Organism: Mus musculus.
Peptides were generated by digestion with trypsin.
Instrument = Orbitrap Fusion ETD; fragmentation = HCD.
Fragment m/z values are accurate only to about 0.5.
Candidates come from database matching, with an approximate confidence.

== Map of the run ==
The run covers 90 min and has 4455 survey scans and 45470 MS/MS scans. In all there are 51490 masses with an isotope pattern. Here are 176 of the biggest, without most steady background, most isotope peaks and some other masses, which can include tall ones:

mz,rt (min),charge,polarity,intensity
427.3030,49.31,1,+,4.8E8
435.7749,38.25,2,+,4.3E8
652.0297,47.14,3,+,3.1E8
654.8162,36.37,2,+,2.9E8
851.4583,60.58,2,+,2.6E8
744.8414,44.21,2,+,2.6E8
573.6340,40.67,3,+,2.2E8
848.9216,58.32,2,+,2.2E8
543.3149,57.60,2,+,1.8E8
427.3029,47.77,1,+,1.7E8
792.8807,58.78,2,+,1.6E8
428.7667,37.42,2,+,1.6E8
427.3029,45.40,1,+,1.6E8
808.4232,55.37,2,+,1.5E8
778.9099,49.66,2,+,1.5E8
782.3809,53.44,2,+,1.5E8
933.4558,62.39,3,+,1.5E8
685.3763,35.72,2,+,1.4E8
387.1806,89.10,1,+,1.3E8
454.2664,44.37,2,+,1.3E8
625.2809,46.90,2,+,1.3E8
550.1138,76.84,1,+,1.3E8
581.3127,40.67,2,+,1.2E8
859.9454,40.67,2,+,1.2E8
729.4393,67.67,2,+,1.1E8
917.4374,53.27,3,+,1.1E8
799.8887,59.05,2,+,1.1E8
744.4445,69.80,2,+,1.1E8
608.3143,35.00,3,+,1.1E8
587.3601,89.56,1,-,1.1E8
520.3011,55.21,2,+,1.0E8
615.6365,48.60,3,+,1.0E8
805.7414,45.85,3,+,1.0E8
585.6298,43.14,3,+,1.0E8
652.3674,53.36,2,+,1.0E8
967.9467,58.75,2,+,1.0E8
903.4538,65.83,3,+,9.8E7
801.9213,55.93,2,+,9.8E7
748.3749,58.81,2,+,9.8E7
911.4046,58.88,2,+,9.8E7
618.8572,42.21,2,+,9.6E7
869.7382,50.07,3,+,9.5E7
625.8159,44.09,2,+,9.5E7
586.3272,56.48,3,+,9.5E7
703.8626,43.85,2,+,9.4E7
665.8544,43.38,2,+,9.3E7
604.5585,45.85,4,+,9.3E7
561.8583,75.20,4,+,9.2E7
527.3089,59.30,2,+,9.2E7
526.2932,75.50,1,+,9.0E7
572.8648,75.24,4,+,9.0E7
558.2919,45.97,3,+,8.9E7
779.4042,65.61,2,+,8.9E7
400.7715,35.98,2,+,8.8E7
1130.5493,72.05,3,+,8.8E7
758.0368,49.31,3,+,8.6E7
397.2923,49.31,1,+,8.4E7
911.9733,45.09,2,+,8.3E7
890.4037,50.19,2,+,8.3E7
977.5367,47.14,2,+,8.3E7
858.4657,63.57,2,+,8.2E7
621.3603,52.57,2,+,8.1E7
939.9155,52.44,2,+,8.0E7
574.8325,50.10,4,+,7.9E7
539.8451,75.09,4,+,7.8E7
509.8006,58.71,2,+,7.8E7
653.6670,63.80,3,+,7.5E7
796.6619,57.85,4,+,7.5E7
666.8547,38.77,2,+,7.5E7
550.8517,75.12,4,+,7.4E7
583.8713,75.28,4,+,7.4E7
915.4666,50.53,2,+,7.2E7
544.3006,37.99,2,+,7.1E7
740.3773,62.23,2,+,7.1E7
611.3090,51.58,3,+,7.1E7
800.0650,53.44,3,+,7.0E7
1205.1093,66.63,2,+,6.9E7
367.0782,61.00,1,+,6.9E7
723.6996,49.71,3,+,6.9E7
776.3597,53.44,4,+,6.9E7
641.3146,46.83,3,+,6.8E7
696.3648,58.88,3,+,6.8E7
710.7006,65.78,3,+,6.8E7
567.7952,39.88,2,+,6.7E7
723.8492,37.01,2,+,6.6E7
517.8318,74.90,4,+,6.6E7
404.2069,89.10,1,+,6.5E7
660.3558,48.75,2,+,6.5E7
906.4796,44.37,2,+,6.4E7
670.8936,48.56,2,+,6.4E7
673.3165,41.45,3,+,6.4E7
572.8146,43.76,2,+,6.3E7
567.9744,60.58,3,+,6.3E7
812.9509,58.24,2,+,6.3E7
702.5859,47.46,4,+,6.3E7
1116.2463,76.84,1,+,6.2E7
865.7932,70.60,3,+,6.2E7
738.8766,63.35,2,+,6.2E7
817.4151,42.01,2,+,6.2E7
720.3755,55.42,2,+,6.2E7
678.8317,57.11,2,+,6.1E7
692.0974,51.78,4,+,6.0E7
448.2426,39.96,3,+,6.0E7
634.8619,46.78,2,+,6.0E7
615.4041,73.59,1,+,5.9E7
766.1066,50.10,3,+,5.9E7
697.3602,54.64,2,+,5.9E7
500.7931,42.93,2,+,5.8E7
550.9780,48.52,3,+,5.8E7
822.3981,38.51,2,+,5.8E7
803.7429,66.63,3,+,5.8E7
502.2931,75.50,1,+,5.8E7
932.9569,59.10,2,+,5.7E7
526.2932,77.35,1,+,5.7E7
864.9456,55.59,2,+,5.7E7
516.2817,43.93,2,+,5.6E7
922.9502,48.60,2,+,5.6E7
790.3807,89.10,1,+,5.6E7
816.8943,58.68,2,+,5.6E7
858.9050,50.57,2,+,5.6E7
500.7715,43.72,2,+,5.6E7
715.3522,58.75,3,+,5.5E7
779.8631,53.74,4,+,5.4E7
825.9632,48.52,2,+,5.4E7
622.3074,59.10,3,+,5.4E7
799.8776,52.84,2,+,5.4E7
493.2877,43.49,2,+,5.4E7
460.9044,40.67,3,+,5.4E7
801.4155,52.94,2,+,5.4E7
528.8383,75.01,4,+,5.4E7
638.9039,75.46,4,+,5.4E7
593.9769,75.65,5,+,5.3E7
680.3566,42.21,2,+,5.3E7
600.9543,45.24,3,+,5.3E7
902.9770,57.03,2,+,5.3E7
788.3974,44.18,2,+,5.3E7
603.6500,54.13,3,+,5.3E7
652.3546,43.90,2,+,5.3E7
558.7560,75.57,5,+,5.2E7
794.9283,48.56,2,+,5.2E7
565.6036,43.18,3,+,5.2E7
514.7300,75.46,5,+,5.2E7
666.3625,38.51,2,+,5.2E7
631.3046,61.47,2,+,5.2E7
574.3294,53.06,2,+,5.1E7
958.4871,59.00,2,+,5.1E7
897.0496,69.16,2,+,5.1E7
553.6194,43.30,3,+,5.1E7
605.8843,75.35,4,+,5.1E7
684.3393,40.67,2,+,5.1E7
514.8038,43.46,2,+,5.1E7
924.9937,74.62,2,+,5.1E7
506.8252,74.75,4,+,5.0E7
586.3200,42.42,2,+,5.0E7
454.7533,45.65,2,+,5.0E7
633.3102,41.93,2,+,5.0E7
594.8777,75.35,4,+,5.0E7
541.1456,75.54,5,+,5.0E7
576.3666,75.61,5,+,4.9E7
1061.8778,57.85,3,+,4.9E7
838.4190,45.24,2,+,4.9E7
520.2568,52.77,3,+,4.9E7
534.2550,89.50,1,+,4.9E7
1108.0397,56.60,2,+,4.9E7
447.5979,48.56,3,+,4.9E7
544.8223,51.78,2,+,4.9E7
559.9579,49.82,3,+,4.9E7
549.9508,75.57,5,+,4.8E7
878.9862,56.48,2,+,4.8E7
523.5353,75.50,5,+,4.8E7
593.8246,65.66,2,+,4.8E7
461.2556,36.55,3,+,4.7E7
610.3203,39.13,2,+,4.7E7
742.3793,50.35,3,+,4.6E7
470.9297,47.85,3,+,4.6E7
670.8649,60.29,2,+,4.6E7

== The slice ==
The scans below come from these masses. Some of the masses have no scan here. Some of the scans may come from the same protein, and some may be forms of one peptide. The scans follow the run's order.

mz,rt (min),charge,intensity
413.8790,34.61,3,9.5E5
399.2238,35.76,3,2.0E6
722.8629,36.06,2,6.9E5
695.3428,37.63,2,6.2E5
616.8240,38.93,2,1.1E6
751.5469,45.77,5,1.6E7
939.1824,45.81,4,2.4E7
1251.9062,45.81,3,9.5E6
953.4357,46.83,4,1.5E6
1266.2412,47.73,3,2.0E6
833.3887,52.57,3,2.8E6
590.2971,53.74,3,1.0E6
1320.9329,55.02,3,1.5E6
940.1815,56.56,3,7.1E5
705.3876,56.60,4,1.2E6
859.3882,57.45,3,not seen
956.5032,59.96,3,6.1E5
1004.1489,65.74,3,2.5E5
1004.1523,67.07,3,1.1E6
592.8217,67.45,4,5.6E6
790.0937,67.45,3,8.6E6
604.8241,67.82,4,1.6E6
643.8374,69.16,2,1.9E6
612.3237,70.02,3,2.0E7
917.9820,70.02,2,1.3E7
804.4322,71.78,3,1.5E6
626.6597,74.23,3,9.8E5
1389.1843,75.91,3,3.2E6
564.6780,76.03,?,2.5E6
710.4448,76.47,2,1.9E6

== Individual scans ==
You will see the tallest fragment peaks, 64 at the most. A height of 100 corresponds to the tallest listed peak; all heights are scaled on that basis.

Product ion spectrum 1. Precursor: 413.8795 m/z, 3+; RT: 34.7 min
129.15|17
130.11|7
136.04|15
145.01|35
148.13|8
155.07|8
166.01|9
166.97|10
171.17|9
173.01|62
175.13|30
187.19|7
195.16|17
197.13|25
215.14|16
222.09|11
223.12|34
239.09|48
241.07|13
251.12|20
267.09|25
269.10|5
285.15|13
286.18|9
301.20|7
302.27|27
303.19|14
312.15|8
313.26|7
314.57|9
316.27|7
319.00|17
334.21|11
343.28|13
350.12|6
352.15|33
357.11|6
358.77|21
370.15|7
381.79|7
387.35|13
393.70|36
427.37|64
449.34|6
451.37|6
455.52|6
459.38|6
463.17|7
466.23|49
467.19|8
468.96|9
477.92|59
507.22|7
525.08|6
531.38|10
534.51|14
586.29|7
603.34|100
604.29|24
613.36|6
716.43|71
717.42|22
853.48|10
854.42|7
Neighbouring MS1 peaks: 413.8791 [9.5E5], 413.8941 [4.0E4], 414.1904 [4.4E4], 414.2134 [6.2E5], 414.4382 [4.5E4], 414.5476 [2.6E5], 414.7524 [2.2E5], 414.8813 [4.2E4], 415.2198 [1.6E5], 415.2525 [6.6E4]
Putative peptide: [Carbamyl]-EITHIHYQR
Certainty: fairly confident, 85%
Not ruled out: n/a
From: Contactin-1 (Cntn1, P12960)
Fragment ions: y4 = 603.34, y5 = 716.43, y6^2 = 427.37, b1 = 173.01, y7^2 = 477.92, y3 = 466.23, a1 = 145.01, y1 = 175.13, y4^2 = 302.27, y4 13C = 604.29, y5 13C = 717.42, y5^2 = 358.77, y7^3 or b5^2 = 319.00, imm(Y) = 136.04, y8^2 = 534.51, y2 = 303.19, y2-H2O or y6^3 = 285.15, y6 = 853.48, y3 13C = 467.19, y4-NH3 = 586.29, y6 13C = 854.42

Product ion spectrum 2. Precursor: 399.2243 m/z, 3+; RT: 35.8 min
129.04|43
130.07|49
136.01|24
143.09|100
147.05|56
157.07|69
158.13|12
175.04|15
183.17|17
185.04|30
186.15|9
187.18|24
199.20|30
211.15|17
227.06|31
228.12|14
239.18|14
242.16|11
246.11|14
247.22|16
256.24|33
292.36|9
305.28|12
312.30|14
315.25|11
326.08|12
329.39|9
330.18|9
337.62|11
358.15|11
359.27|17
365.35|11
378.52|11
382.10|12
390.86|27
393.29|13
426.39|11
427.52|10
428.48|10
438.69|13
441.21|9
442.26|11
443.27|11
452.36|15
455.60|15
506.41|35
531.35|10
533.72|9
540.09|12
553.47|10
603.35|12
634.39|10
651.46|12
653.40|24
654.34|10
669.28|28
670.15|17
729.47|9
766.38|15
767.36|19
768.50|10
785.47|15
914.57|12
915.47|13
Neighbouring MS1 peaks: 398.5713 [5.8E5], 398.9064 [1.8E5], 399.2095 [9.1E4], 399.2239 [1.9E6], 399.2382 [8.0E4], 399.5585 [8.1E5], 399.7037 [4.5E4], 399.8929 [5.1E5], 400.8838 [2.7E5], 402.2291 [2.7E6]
Putative peptide: no confident match

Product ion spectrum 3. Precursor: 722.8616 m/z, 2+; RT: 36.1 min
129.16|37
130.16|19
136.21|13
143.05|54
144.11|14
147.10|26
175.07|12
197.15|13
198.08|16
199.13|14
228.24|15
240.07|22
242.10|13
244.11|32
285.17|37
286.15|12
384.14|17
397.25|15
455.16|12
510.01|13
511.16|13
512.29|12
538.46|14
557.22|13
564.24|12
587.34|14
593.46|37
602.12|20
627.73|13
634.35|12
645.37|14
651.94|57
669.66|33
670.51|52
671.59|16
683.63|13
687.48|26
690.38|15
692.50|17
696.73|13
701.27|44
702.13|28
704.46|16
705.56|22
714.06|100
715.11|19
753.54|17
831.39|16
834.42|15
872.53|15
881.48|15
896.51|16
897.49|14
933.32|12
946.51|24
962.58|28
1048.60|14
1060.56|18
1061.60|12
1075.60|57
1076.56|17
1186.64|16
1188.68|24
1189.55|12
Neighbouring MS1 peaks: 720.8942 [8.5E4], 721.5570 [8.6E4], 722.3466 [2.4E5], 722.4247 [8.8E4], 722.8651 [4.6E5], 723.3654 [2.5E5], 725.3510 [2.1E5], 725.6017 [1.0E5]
Putative peptide: [Carbamyl]-VVQGHQQLDSYK
Certainty: fairly confident, 85%
Not ruled out: n/a
From: Ubiquitin-like modifier-activating enzyme 1 (Uba1, Q02053)
Fragment ions: prec-H2O^2 = 714.06, y11^2 = 651.94, y9 = 1075.60, b1 = 143.05, y10-H2O^2 = 593.46, y1-H2O = 129.16, y1 = 147.10, b6 = 692.50, y6 = 753.54, y9 13C = 1076.56, y10-NH3 = 1186.64, y7 = 881.48, y3 = 397.25, y9^2 = 538.46, b9 = 1048.60, y8^2 = 510.01, b2 = 242.10, imm(Y) = 136.21, b5 = 564.24, b8 = 933.32

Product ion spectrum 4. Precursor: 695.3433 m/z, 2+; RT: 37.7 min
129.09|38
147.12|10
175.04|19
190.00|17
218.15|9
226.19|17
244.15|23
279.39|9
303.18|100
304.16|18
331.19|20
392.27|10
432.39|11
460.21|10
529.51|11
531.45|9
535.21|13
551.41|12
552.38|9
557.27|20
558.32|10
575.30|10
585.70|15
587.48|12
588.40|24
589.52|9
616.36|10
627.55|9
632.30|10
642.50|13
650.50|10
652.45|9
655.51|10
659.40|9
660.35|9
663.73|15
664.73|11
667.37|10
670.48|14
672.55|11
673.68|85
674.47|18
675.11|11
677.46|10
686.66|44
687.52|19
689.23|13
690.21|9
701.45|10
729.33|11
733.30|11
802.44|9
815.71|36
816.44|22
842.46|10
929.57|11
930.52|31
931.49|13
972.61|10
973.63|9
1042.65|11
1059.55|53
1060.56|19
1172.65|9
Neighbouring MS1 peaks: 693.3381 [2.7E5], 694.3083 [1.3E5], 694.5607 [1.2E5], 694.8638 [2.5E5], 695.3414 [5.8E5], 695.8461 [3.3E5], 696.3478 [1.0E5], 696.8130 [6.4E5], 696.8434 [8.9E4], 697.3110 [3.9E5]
Putative peptide: [Carbamidomethyl]-C[Carbamidomethyl]LEDNLGIDKR
Certainty: fairly confident, 90%
Not ruled out: n/a
From: Excitatory amino acid transporter 2 (Slc1a2, P43006)
Fragment ions: y2 or a2 = 303.18, y9 = 1059.55, prec-H2O^2 = 686.66, y7 = 815.71, y8 = 930.52, y5 = 588.40, b2 = 331.19, b4-H2O = 557.27, y9 13C = 1060.56, y1 = 175.04, a1 = 190.00, y8 13C = 931.49, b5 = 689.23, b4 = 575.30, b3 = 460.21, y6 = 701.45, b6 = 802.44, y4 = 531.45, y5 13C = 589.52, b1 = 218.15, y10 = 1172.65

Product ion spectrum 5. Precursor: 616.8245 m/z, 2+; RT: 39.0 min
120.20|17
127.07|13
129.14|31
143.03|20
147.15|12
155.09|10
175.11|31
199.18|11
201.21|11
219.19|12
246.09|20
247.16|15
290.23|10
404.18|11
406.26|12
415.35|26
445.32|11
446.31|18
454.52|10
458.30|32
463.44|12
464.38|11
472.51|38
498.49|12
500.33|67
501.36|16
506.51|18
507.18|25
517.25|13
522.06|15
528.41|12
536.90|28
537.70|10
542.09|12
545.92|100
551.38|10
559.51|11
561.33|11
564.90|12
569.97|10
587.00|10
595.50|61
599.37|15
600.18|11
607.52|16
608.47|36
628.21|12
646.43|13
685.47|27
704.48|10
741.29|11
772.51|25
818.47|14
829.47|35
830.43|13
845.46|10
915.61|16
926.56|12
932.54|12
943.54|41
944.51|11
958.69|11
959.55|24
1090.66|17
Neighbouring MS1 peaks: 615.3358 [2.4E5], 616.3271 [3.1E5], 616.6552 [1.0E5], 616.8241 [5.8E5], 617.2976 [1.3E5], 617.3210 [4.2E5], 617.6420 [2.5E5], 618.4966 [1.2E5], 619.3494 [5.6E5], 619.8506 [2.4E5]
Putative peptide: [Carbamyl]-VFNGSGKPIDR
Certainty: fairly confident, 90%
Not ruled out: n/a
From: V-type proton ATPase subunit B, brain isoform (Atp6v1b2, P62814)
Fragment ions: y10^2 = 545.92, y4 = 500.33, y9 = 943.54, y9^2 or b9^2 = 472.51, y8 = 829.47, y1 = 175.11, y6 = 685.47, y8^2 = 415.35, y7 = 772.51, b1 = 143.03, y10 = 1090.66, imm(F) = 120.20, y4 13C = 501.36, b9-NH3 or y9-NH3 = 926.56, y9 13C = 944.51, b3 = 404.18, y2 or b2 = 290.23

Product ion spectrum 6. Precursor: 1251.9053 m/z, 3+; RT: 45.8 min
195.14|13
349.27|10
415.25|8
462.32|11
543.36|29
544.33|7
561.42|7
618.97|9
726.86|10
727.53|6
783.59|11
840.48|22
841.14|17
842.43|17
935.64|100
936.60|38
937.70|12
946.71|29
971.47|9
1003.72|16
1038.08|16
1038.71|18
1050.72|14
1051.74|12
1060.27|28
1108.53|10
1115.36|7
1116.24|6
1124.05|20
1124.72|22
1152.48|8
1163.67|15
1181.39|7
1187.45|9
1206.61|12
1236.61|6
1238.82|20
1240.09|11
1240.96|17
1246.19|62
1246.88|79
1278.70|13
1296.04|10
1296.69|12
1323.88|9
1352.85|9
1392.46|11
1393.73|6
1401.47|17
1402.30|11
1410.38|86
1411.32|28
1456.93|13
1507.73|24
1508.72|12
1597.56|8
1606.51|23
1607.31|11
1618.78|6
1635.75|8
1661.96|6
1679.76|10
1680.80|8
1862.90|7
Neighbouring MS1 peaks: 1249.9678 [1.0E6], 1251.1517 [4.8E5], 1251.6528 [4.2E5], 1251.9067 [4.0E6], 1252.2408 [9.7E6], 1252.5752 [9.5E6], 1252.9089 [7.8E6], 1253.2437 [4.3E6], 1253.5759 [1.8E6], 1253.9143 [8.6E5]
Putative peptide: HGGYQPSDEHKTDLNPDNLQGGDDLDPNYVLSSR
Certainty: confident, 99%
Not ruled out: n/a
From: Creatine kinase B-type (Ckb, Q04447)
Fragment ions: y8 = 935.64, b26^2 = 1410.38, prec-H2O^3 = 1246.19, y8 13C = 936.60, b5 or y5-H2O = 543.36, b17^2 = 946.71, b19^2 = 1060.27, y14 = 1507.73, y29^2 = 1606.51, b15^2 = 840.48, b23^2 = 1238.82, b20^2 = 1124.05, b8 = 842.43, b18^2 = 1003.72, y19^2 = 1038.08, y10 = 1163.67, y9 = 1050.72, y11 = 1278.70, y26^2 = 1456.93, b2 = 195.14, y33^3 = 1206.61, y14 13C = 1508.72, y25^2 = 1392.46, y4 = 462.32, b14^2 = 783.59, b24^2 = 1296.04, b13^2 = 726.86, b10 = 1108.53, b15 = 1679.76, y3 = 349.27, y32^3 = 1187.45, b25^2 = 1352.85, b11^2 = 618.97, b9 = 971.47, y24^2 = 1323.88, b21^2 = 1152.48, b15 13C = 1680.80, b4 = 415.25, y15 = 1635.75, b20-H2O^2 = 1115.36, y5 = 561.42, y17 = 1862.90, b11 = 1236.61, b7 = 727.53, y12 = 1393.73, y15-NH3 = 1618.78

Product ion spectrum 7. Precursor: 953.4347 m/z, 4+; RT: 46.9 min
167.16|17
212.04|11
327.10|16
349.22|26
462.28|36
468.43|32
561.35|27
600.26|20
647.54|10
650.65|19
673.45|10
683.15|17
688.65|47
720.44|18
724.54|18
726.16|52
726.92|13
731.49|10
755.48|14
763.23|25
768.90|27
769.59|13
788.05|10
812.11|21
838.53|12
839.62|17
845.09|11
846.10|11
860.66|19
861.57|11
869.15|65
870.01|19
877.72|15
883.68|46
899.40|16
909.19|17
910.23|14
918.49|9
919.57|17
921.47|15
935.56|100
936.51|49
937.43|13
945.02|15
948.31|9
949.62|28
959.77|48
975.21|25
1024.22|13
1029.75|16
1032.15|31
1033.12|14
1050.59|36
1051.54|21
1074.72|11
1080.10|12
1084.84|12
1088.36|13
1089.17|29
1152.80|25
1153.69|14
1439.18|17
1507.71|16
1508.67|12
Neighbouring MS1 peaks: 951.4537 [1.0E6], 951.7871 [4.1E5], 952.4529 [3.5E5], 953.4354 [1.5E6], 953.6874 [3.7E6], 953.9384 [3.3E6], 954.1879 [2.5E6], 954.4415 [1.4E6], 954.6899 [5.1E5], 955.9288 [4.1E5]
Putative peptide: H[Carbamidomethyl]GGYQPSDEHKTDLNPDNLQGGDDLDPNYVLSSR
Certainty: tentative, 45%
Not ruled out: [Carbamidomethyl]-HGGYQPSDEHKTDLNPDNLQGGDDLDPNYVLSSR, doubtful, 15%
From: Creatine kinase B-type (Ckb, Q04447), if the peptide is right
Fragment ions, assuming the first: y8 = 935.56, b15^2 = 869.15, b19^3 or y13^2 = 726.16, y8 13C = 936.51, b26^3 = 959.77, b18^3 = 688.65, b24^3 = 883.68, y9 = 1050.59, y4 = 462.28, y8^2 = 468.43, b18^2 = 1032.15, b20^3 = 768.90, y5 = 561.35, y3 = 349.22, b20^2 = 1152.80, b17^2 = 975.21, b14^2 = 812.11, y9 13C = 1051.54, b5 = 600.26, b17^3 = 650.65, y6 = 724.54, a1 = 167.16, b8 = 899.40, y14 = 1507.71, b13^2 = 755.48, b19^2 = 1088.36, y14 13C = 1508.67, y7 = 838.53, b23^3 = 845.09, b21^3 = 788.05, b11^2 = 647.54, y8-NH3 = 918.49

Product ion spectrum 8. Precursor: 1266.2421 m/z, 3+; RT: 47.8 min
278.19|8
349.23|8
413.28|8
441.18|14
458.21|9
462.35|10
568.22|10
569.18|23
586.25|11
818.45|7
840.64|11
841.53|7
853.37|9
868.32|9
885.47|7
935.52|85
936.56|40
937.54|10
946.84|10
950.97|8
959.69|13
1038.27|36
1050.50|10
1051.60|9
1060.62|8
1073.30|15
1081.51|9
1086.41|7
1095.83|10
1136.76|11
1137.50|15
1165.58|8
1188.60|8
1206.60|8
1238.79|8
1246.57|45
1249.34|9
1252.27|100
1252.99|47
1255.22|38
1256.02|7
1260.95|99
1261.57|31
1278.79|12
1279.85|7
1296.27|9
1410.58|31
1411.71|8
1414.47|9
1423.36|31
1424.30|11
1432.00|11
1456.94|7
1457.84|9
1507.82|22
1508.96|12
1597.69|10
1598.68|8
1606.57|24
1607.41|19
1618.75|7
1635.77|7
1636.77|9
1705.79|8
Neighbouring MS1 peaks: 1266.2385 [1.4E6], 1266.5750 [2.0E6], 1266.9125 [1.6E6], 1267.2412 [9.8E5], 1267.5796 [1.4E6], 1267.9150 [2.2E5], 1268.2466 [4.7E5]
Putative peptide: [Carbamyl]-HGGYQPSDEHKTDLNPDNLQGGDDLDPNYVLSSR
Certainty: doubtful, 30%
Not ruled out: n/a
From: Creatine kinase B-type (Ckb, Q04447), if the peptide is right
Fragment ions: y8 = 935.52, y8 13C = 936.56, y19^2 = 1038.27, b11-H2O = 1261.57, y29^2 = 1606.57, b5-NH3 = 569.18, y14 = 1507.82, y14 13C = 1508.96, y11 = 1278.79, b20-H2O^2 = 1136.76, b5 = 586.25, b26^2 = 1432.00, b23^3 = 840.64, y4 = 462.35, y9 = 1050.50, b5-H2O = 568.22, b19^2 = 1081.51, b4 = 458.21, b8-NH3 = 868.32, y3 = 349.23, b15-NH3 = 1705.79, y33^3 = 1206.60, b3-NH3 = 278.19, y11 13C = 1279.85, y15^2 = 818.45, y26^2 = 1456.94, b8 = 885.47, y15 = 1635.77

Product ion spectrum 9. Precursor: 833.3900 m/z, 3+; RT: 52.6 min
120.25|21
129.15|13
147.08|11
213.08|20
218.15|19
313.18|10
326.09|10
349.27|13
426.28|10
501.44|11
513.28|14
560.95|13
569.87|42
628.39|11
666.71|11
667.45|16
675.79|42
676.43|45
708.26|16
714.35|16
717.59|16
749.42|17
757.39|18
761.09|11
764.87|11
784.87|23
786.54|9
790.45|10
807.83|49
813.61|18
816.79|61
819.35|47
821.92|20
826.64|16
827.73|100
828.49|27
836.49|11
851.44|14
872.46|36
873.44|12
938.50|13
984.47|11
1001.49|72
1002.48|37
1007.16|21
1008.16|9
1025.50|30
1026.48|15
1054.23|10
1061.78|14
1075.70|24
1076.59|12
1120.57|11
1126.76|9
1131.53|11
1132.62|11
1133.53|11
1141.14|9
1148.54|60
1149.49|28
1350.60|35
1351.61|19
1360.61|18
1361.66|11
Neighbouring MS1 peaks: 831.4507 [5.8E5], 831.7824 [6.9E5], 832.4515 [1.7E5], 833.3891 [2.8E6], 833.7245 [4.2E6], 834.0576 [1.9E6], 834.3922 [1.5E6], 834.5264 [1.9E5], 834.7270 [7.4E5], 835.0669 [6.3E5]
Putative peptide: [Carbamyl]-LRFPAEDEFPDLSSHNNHMAK
Certainty: doubtful, 35%
Not ruled out: n/a
From: Creatine kinase B-type (Ckb, Q04447), if the peptide is right
Fragment ions: prec-H2O^3 = 827.73, b8 = 1001.49, b9 = 1148.54, y12^2 = 675.79, y10^2 = 569.87, b8 13C = 1002.48, b7 = 872.46, y12 = 1350.60, y9 = 1025.50, b9 13C = 1149.49, b18^2 = 1075.70, b20^3 = 784.87, b17^2 = 1007.16, y12 13C = 1351.61, y2 = 218.15, b11 = 1360.61, b6 = 757.39, y13^2 = 749.42, y6 = 714.35, b18^3 = 717.59, y9 13C = 1026.48, y9^2 = 513.28, y7 = 851.44, y3 = 349.27, y8 = 938.50, y10-H2O^2 = 560.95, a1 or y1-H2O = 129.15, b7 13C = 873.44, a9 or y10-H2O = 1120.57, b8^2 = 501.44, b9-NH3 = 1131.53, b5 = 628.39, b11 13C = 1361.66, y1 = 147.08, b8-NH3 = 984.47, y7^2 = 426.28, b2 = 313.18, b19^2 = 1141.14

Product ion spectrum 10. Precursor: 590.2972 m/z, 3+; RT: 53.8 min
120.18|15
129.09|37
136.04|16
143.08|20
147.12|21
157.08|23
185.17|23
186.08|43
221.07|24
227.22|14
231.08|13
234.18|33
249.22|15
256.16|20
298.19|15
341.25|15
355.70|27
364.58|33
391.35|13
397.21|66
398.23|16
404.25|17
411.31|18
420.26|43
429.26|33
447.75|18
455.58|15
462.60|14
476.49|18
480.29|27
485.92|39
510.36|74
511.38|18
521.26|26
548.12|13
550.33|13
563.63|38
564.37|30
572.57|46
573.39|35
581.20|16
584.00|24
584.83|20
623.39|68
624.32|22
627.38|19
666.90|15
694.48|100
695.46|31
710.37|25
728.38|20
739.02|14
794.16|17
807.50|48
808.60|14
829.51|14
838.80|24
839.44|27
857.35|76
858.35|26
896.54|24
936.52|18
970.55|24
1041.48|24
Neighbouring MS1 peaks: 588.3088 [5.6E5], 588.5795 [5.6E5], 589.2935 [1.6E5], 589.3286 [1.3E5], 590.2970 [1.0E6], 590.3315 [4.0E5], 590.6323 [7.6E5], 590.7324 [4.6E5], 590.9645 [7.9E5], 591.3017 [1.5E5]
Putative peptide: AH[Carbamidomethyl]MGMFTELAILYSK
Certainty: tentative, 45%
Not ruled out: AHM[Carbamidomethyl]GMFTELAILYSK, doubtful, 25%; AHMGM[Carbamidomethyl]FTELAILYSK, doubtful, 15%; [Carbamidomethyl]-AHMGMFTELAILYSK, doubtful, 5%
From: Clathrin heavy chain 1 (Cltc, Q68FD5)
Fragment ions, assuming the first: y6 = 694.48, y4 = 510.36, y5 = 623.39, y3 or b3 = 397.21, y7 = 807.50, y1-H2O = 129.09, y2 = 234.18, y6 13C = 695.46, y5 13C = 624.32, y1 = 147.12, y4 13C = 511.38, y8 = 936.52, y7^2 = 404.25, imm(Y) = 136.04, imm(F) = 120.18, y7 13C = 808.60

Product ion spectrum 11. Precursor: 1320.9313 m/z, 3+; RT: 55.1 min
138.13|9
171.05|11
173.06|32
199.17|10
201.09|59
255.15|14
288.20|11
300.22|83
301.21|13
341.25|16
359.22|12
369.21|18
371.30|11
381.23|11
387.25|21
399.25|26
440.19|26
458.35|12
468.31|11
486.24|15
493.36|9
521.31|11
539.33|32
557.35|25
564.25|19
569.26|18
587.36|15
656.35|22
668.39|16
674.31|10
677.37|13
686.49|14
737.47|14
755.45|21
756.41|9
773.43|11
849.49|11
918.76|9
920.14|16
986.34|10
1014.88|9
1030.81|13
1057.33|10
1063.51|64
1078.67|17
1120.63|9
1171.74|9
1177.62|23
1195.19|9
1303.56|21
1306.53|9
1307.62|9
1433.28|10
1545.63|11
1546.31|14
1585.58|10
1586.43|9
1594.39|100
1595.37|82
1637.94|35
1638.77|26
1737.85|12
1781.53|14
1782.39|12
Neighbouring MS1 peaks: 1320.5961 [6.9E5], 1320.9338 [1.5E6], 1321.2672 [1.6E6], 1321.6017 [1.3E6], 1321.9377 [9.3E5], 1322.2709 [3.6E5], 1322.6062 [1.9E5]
Putative peptide: TVVVSAESPPQMDESSC[Carbamidomethyl]PSHQTWLEGAEATALAC[Carbamidomethyl]SAR picked at isotope +1
Certainty: leaning, 80%
Not ruled out: TVVVSAESPPQ[Deamidated]MDESSC[Carbamidomethyl]PSHQTWLEGAEATALAC[Carbamidomethyl]SAR, doubtful, 5%
From: Intercellular adhesion molecule 5 (Icam5, Q60625)
Fragment ions, assuming the first: y29^2 = 1594.39, b3 = 300.22, b20^2 = 1063.51, b2 = 201.09, y30^2 = 1637.94, a2 = 173.06, b6-H2O = 539.33, b4 = 399.25, b6 = 557.35, y12 = 1177.62, b8-H2O = 755.45, y5 = 564.25, y20^2 = 1078.67, b7-H2O = 668.39, b5 = 486.24, y33^2 = 1781.53, b7 = 686.49, y28^3 = 1030.81, y6 = 677.37, y32^2 = 1737.85, b8 = 773.43, a4 = 371.30, y28^2 = 1545.63, y8 = 849.49, b5-H2O = 468.31, b4-H2O = 381.23, y26^2 = 1433.28, b8-H2O 13C = 756.41, y11 = 1120.63, y13 = 1306.53, y4 = 493.36, y13 13C = 1307.62

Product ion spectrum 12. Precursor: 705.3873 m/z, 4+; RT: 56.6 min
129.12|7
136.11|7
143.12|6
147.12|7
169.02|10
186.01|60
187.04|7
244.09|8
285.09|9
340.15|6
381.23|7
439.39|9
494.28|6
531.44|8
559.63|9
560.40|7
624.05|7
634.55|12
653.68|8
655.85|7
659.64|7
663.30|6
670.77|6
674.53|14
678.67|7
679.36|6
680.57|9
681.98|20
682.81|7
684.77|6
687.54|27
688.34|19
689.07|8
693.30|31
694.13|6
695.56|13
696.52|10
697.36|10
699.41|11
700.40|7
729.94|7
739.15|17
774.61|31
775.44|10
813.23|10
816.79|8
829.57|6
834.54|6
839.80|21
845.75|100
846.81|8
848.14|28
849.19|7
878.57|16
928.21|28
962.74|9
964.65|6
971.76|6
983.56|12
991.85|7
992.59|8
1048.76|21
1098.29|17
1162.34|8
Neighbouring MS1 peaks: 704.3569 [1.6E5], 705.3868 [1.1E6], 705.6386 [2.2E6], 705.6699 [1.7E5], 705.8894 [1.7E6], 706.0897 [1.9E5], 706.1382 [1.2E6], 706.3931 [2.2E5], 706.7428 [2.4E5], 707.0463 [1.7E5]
Putative peptide: ANVPNKVIQC[Carbamidomethyl]FAETGQVQKIVLYAK
Certainty: confident, 99%
Not ruled out: n/a
From: Clathrin heavy chain 1 (Cltc, Q68FD5)
Fragment ions: y22^3 = 845.75, b2 = 186.01, y14^2 = 774.61, y15^2 = 848.14, y16^2 = 928.21, y18^2 = 1048.76, y19^2 = 1098.29, y13^2 = 739.15, y23^3 = 878.57, y12^2 = 674.53, b2-NH3 = 169.02, y21^3 = 813.23, y8 = 962.74, b3 = 285.09, y20^2 = 1162.34, y9^2 = 531.44, y13-H2O^2 = 729.94, y1 = 147.12, imm(Y) = 136.11, y1-H2O = 129.12, y3 = 381.23, b9 = 964.65, y7 = 834.54, y4 = 494.28

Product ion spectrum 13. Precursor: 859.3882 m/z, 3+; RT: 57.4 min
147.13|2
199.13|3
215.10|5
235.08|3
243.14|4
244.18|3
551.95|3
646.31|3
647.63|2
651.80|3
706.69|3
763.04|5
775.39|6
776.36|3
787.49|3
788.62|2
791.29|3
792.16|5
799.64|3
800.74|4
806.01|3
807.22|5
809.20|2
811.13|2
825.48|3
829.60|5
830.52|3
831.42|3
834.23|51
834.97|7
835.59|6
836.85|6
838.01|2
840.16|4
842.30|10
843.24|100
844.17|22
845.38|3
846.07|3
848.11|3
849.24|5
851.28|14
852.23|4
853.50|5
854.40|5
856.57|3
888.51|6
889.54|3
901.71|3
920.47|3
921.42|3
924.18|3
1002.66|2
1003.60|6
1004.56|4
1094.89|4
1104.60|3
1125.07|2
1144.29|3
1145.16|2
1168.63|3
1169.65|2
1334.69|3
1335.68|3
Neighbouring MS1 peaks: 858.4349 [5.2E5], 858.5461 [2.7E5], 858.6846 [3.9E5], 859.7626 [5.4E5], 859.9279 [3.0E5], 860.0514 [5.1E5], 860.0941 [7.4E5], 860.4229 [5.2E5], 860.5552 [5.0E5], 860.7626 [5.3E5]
Putative peptide: unidentified

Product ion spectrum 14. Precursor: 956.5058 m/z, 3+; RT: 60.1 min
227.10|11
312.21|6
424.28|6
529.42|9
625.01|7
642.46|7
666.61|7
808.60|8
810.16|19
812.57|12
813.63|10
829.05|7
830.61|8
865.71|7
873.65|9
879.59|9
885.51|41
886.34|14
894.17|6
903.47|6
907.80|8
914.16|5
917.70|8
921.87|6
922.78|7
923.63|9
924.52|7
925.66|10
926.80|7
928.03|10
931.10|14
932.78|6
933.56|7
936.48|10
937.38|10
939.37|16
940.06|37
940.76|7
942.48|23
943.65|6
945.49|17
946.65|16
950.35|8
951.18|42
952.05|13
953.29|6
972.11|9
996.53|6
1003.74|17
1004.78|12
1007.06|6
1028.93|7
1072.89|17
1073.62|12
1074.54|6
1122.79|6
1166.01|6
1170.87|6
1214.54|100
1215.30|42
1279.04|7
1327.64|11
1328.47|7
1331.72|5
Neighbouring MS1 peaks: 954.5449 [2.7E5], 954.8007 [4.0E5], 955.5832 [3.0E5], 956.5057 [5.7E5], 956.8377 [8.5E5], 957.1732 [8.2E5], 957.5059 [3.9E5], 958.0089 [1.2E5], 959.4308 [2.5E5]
Putative peptide: [Carbamyl]-GNPEPSVHC[Carbamidomethyl]ARPEGGAVLALGLLGPVTR
Certainty: leaning, 70%
Not ruled out: n/a
From: Intercellular adhesion molecule 5 (Icam5, Q60625), if the peptide is right
Fragment ions: y24^2 = 1214.54, y26^3 = 885.51, y24^3 or y17^2 = 810.16, y21^2 = 1072.89, y8 = 812.57, b12-H2O or y26^2 = 1327.64, y9 = 925.66, b18^2 = 936.48, y5 = 529.42, b19^2 = 972.11, b16^2 = 830.61, y6 = 642.46, y9 13C = 926.80, y10 = 996.53, b4-NH3 = 424.28, b3 = 312.21

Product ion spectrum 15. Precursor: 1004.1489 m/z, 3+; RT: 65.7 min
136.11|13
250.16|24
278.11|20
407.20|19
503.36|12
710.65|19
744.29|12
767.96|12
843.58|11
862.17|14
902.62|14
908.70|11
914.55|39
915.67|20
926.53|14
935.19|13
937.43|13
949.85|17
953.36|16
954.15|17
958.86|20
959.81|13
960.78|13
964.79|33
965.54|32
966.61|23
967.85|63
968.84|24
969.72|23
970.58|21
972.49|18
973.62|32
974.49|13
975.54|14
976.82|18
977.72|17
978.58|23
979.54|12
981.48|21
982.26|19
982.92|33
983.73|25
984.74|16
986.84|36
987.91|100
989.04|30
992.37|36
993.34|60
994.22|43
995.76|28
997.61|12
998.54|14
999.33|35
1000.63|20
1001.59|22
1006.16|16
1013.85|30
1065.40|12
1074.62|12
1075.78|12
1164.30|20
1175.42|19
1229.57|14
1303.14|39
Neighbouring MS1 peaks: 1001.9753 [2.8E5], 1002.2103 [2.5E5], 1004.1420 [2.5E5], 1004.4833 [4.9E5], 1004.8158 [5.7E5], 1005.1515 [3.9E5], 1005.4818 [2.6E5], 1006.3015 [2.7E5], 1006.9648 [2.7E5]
Putative peptide: NYEFMWNPH[Carbamidomethyl]LGYILTC[Carbamidomethyl]PSNLGTGLR
Certainty: doubtful, 25%
Not ruled out: NYEFM[Carbamidomethyl]WNPHLGYILTC[Carbamidomethyl]PSNLGTGLR, doubtful, 10%
From: Creatine kinase B-type (Ckb, Q04447), if the peptide is right
Fragment ions, assuming the first: y9 = 914.55, y22^2 = 1303.14, y17^2 = 964.79, y18^2 = 1013.85, a2 = 250.16, y9 13C = 915.67, b2 = 278.11, y11 = 1175.42, b3 = 407.20, prec-H2O^3 = 998.54, y21^2 = 1229.57, b13^2 = 862.17, imm(Y) = 136.11, y10 = 1074.62, b8-NH3 = 1065.40, y5 = 503.36

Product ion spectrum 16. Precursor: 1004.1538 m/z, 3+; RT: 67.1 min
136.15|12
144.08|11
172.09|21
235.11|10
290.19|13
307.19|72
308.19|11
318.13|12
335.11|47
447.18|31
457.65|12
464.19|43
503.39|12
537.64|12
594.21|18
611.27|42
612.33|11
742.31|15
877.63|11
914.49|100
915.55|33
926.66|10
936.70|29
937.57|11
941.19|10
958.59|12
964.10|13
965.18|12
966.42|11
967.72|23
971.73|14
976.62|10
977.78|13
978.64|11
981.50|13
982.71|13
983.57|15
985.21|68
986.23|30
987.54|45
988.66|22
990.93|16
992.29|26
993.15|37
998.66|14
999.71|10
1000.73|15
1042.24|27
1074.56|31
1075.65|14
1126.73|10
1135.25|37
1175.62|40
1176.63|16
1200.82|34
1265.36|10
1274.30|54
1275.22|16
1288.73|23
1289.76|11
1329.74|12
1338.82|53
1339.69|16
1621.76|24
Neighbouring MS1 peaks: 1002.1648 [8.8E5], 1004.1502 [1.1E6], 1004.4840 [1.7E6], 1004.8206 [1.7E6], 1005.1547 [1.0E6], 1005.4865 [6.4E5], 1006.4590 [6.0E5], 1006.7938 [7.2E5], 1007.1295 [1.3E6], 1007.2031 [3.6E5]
Putative peptide: [Carbamidomethyl]-NYEFMWNPHLGYILTC[Carbamidomethyl]PSNLGTGLR
Certainty: leaning, 80%
Not ruled out: n/a
From: Creatine kinase B-type (Ckb, Q04447), if the peptide is right
Fragment ions: y9 = 914.49, a2 = 307.19, y18^2 = 985.21, y22^2 = 1274.30, y23^2 = 1338.82, b2 = 335.11, b3 = 464.19, b4 = 611.27, y11 = 1175.62, y20^2 = 1135.25, y21^2 = 1200.82, y9 13C = 915.55, b3-NH3 = 447.18, y10 = 1074.56, y17^2 = 936.70, y19^2 = 1042.24, y15 = 1621.76, y12 = 1288.73, b1 = 172.09, b4-NH3 = 594.21, y11 13C = 1176.63, b5 = 742.31, y10 13C = 1075.65, b2-NH3 = 318.13, imm(Y) = 136.15, y23-H2O^2 = 1329.74, y5 = 503.39, b4 13C = 612.33, y12 13C = 1289.76, a1 = 144.08, y22-H2O^2 = 1265.36

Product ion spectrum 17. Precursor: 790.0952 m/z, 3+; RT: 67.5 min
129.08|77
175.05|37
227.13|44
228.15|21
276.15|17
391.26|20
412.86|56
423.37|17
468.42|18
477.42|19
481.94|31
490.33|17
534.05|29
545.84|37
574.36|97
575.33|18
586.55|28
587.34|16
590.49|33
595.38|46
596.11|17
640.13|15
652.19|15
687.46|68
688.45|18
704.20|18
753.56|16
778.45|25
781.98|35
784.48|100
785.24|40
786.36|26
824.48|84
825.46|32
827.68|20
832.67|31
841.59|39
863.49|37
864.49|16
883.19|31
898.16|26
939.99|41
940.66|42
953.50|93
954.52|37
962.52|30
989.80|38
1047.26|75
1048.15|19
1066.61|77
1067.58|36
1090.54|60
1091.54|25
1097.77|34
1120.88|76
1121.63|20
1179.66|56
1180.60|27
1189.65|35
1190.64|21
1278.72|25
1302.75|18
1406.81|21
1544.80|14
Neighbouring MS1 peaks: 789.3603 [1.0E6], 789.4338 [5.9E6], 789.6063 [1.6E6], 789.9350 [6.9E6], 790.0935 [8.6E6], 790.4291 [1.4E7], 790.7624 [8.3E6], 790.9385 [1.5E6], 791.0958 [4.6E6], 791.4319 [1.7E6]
Putative peptide: KFDVNTSAVQVLIEHIGNLDR
Certainty: confident, 99%
Not ruled out: n/a
From: Clathrin heavy chain 1 (Cltc, Q68FD5)
Fragment ions: prec-H2O^3 = 784.48, y5 = 574.36, y8 = 953.50, y7 = 824.48, y9 = 1066.61, y20^2 = 1120.88, y19^2 = 1047.26, y6 = 687.46, b10 = 1090.54, y10 = 1179.66, y7^2 = 412.86, b11^2 = 595.38, y17^2 = 939.99, b15^2 = 841.59, y18^2 = 989.80, y8 13C = 954.52, y1 = 175.05, b10^2 = 545.84, b8 = 863.49, y9 13C = 1067.58, b11 = 1189.65, b20^2 = 1097.77, y10^2 = 590.49, y7 13C = 825.46, y16^2 = 883.19, b9^2 = 481.94, y15^2 = 832.67, b9 = 962.52, y9^2 = 534.05, b11-H2O^2 = 586.55, y10 13C = 1180.60, b16^2 = 898.16, b10 13C = 1091.54, y11 = 1278.72, b11 13C = 1190.64, y12 = 1406.81, b3 = 391.26, y8^2 = 477.42, y6 13C = 688.45, y5 13C = 575.33, b12 = 1302.75, y12^2 = 704.20, b4 = 490.33, b2 = 276.15, b8-H2O^2 = 423.37, y13^2 = 753.56, b8 13C = 864.49, y11^2 = 640.13, b12^2 = 652.19, b14 = 1544.80

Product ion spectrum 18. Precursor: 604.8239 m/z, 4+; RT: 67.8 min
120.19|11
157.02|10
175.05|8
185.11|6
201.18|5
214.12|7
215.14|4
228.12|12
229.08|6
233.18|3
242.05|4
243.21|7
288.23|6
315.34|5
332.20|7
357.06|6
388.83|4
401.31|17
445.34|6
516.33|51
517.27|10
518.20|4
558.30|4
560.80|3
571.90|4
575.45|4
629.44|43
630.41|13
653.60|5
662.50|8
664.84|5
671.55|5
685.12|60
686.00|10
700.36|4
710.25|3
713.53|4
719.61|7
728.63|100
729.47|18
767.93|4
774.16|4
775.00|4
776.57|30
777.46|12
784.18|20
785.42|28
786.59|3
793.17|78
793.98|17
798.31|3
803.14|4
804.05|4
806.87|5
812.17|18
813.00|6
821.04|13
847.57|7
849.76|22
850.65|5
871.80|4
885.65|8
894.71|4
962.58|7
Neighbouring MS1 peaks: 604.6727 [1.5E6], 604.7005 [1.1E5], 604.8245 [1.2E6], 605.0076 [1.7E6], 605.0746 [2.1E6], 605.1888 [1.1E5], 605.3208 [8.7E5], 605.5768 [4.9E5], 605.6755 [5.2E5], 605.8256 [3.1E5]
Putative peptide: Q[Deamidated]LGPGKKNDEVSSLDAFLDLIR
Certainty: leaning, 75%
Not ruled out: QLGPGKKN[Deamidated]DEVSSLDAFLDLIR, doubtful, 20%
From: Excitatory amino acid transporter 2 (Slc1a2, P43006)
Fragment ions, assuming the first: y4 = 516.33, y5 = 629.44, y6 = 776.57, b15^2 = 785.42, b16-H2O^2 = 812.17, y3 = 401.31, b16^2 = 821.04, y5 13C = 630.41, y6 13C = 777.46, imm(F) = 120.19, y4 13C = 517.27, y1 = 175.05, b2 = 243.21, y8 = 962.58, y7 = 847.57, y2 = 288.23, b13^2 = 671.55, y3^2 = 201.18

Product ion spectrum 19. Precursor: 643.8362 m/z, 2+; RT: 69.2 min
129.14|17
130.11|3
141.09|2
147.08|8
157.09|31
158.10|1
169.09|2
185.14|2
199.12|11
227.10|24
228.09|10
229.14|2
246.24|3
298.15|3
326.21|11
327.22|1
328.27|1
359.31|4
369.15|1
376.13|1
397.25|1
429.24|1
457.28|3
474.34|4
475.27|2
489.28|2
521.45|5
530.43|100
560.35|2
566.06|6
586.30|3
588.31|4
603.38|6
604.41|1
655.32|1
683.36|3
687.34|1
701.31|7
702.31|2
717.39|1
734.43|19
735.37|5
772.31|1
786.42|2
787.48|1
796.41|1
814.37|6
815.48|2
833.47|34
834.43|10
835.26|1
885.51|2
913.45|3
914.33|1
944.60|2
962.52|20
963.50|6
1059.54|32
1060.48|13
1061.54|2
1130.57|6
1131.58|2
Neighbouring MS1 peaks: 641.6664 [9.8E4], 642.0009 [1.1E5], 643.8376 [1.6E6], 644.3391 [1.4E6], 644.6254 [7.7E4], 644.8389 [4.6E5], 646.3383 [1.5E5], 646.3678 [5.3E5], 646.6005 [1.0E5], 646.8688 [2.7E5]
Putative peptide: [Carbamyl]-LAPEVMEDLVK
Certainty: fairly confident, 85%
Not ruled out: n/a
From: Visinin-like protein 1 (Vsnl1, P62761)
Fragment ions: y9^2 = 530.43, y7 = 833.47, y9 = 1059.54, b1 = 157.09, y8 = 962.52, y6 = 734.43, a1 or y1-H2O = 129.14, y9 13C = 1060.48, y7 13C = 834.43, y1 = 147.08, y10 = 1130.57, y5 = 603.38, y8 13C = 963.50, y10^2 = 566.06, y6 13C = 735.37, y4 = 474.34, y3 = 359.31, y4-NH3 = 457.28, y5-NH3 = 586.30, y2 = 246.24, y10 13C = 1131.58, y5 13C = 604.41

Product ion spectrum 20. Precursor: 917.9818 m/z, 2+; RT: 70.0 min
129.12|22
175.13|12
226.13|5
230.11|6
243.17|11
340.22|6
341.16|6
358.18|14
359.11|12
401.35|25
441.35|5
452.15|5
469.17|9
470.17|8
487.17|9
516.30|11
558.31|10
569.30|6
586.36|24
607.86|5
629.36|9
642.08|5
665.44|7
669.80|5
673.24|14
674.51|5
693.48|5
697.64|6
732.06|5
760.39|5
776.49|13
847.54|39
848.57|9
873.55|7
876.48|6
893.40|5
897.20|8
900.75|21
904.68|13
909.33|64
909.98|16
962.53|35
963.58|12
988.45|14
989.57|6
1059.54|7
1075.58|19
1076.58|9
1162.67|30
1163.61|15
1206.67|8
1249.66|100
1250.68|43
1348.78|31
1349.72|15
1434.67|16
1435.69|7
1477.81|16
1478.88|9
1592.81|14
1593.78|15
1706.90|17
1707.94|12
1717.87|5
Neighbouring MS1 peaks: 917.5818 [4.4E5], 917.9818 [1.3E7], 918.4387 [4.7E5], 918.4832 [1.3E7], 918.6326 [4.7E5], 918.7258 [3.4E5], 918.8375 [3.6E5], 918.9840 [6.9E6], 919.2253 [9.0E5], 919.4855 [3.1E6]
Putative peptide: KNDEVSSLDAFLDLIR
Certainty: confident, 99%
Not ruled out: n/a
From: Excitatory amino acid transporter 2 (Slc1a2, P43006)
Fragment ions: y11 = 1249.66, prec-H2O^2 = 909.33, y11 13C = 1250.68, y7 = 847.54, y8 = 962.53, y12 = 1348.78, y10 = 1162.67, y3 = 401.35, b5 = 586.36, y9 = 1075.58, y15 = 1706.90, b13 = 1434.67, y13 = 1477.81, y14 13C = 1593.78, y10 13C = 1163.61, y12 13C = 1349.72, b3 = 358.18, b9 = 988.45, b6 = 673.24, y14 = 1592.81, y6 = 776.49, y15 13C = 1707.94, y8 13C = 963.58, y1 = 175.13, b2 = 243.17, y4 = 516.30, a5 = 558.31, b4 = 487.17, y5 = 629.36, y13 13C = 1478.88, y9 13C = 1076.58, y7 13C = 848.57, b4-H2O = 469.17, b11 = 1206.67, b13 13C = 1435.69, b8 = 873.55, b10 = 1059.54, b3-H2O = 340.22, b9 13C = 989.57, b5-NH3 = 569.30, b7 = 760.39, b2-NH3 = 226.13

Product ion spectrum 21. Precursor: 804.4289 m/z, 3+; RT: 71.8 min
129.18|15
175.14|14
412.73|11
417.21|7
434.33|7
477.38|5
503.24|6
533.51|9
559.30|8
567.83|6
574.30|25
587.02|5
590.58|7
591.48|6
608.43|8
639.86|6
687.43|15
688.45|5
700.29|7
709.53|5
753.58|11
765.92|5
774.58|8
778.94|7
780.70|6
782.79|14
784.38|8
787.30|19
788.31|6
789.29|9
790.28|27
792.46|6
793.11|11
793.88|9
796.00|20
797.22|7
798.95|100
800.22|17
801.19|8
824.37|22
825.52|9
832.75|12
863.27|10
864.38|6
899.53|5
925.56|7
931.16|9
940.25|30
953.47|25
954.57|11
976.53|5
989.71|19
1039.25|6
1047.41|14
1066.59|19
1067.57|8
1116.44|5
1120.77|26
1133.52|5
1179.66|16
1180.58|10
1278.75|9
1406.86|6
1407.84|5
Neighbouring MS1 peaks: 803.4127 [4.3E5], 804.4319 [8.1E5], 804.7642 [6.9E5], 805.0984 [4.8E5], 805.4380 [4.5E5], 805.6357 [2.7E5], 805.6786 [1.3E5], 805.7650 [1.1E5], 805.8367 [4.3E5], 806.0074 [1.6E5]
Against scan 17, this peptide measures about 43.00 Da heavier. Recurring here: that scan's y11^2, y12, y13^2, y15^2, y17^2, y18^2, y19^2 and y20^2. Moved by the same mass, divided by the ion's charge: that scan's b3 to 434.33, b9^2 to 503.24, b10 to 1133.52, b15^2 to 863.27.
Putative peptide: [Carbamyl]-KFDVNTSAVQVLIEHIGNLDR
Certainty: tentative, 60%
Not ruled out: n/a
From: Clathrin heavy chain 1 (Cltc, Q68FD5), if the peptide is right
Fragment ions: y17^2 = 940.25, y20^2 = 1120.77, y5 = 574.30, y8 = 953.47, y7 = 824.37, y18^2 = 989.71, y9 = 1066.59, y10 = 1179.66, y6 = 687.43, y19^2 = 1047.41, y1 = 175.14, y15^2 = 832.75, y7^2 = 412.73, y13^2 = 753.58, y8 13C = 954.57, y10 13C = 1180.58, b15^2 = 863.27, y17-H2O^2 = 931.16, y7 13C = 825.52, y14^2 = 789.29, y11 = 1278.75, y9 13C = 1067.57, y10^2 = 590.58, b3-NH3 = 417.21, b3 = 434.33, b9^2 = 503.24, y12 = 1406.86, y11^2 = 639.86, b10 = 1133.52, y6 13C = 688.45, y8^2 = 477.38, y12 13C = 1407.84

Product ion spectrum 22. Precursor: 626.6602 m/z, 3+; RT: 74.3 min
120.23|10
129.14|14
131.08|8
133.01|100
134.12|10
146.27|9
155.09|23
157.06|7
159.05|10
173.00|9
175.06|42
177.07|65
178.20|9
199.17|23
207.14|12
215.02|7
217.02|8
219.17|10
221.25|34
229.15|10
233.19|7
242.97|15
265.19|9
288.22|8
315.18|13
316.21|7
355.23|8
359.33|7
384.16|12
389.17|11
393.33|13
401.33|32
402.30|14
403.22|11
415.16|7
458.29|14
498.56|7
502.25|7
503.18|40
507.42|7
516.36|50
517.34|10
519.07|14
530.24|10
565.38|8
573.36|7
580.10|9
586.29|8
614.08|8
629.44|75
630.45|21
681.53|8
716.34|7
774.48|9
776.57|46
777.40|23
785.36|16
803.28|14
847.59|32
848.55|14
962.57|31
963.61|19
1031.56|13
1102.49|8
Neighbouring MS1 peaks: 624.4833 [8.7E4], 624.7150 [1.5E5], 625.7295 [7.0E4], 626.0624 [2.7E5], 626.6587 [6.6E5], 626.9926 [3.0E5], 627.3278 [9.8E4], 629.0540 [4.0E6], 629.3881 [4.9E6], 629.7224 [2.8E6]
Putative peptide: unknown

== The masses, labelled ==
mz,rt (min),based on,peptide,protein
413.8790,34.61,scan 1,[Carbamyl]-EITHIHYQR,Cntn1
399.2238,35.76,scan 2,not assigned,-
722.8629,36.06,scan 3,[Carbamyl]-VVQGHQQLDSYK,Uba1
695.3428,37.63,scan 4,[Carbamidomethyl]-C[Carbamidomethyl]LEDNLGIDKR,Slc1a2
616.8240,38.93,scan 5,[Carbamyl]-VFNGSGKPIDR,Atp6v1b2
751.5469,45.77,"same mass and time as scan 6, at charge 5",HGGYQPSDEHKTDLNPDNLQGGDDLDPNYVLSSR,Ckb
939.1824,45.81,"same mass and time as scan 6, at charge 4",HGGYQPSDEHKTDLNPDNLQGGDDLDPNYVLSSR,Ckb
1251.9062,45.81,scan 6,HGGYQPSDEHKTDLNPDNLQGGDDLDPNYVLSSR,Ckb
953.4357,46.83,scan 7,H[Carbamidomethyl]GGYQPSDEHKTDLNPDNLQGGDDLDPNYVLSSR (only a guess),"Ckb, if the peptide is right"
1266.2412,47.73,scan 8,[Carbamyl]-HGGYQPSDEHKTDLNPDNLQGGDDLDPNYVLSSR (only a guess),"Ckb, if the peptide is right"
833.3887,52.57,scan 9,[Carbamyl]-LRFPAEDEFPDLSSHNNHMAK (only a guess),"Ckb, if the peptide is right"
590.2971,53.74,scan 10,AH[Carbamidomethyl]MGMFTELAILYSK (site uncertain),Cltc
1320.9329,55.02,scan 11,TVVVSAESPPQMDESSC[Carbamidomethyl]PSHQTWLEGAEATALAC[Carbamidomethyl]SAR picked at isotope +1 (uncertain),Icam5
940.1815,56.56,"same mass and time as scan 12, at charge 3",ANVPNKVIQC[Carbamidomethyl]FAETGQVQKIVLYAK,Cltc
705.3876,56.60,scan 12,ANVPNKVIQC[Carbamidomethyl]FAETGQVQKIVLYAK,Cltc
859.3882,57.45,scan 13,not assigned,-
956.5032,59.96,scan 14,[Carbamyl]-GNPEPSVHC[Carbamidomethyl]ARPEGGAVLALGLLGPVTR (uncertain),"Icam5, if the peptide is right"
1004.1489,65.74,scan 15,NYEFMWNPH[Carbamidomethyl]LGYILTC[Carbamidomethyl]PSNLGTGLR (only a guess),"Ckb, if the peptide is right"
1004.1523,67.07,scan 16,[Carbamidomethyl]-NYEFMWNPHLGYILTC[Carbamidomethyl]PSNLGTGLR (uncertain),"Ckb, if the peptide is right"
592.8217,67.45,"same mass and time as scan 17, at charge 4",KFDVNTSAVQVLIEHIGNLDR,Cltc
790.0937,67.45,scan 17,KFDVNTSAVQVLIEHIGNLDR,Cltc
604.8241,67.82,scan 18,Q[Deamidated]LGPGKKNDEVSSLDAFLDLIR (site uncertain),Slc1a2
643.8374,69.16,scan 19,[Carbamyl]-LAPEVMEDLVK,Vsnl1
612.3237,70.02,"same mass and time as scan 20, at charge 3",KNDEVSSLDAFLDLIR,Slc1a2
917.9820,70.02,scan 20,KNDEVSSLDAFLDLIR,Slc1a2
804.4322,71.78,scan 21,[Carbamyl]-KFDVNTSAVQVLIEHIGNLDR (uncertain),"Cltc, if the peptide is right"
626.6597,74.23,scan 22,not assigned,-
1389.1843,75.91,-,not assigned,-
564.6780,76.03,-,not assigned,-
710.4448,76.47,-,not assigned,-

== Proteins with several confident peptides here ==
- Scans 4, 18 and 20: 3 peptides of Excitatory amino acid transporter 2 (Slc1a2, P43006). These scans cover residues 152-173 and 373-383 of its 572 residues.
- Scans 10, 12 and 17: 3 peptides of Clathrin heavy chain 1 (Cltc, Q68FD5). These scans cover residues 482-506, 1074-1094 and 1312-1326 of its 1675 residues. Scan 21 may belong here too.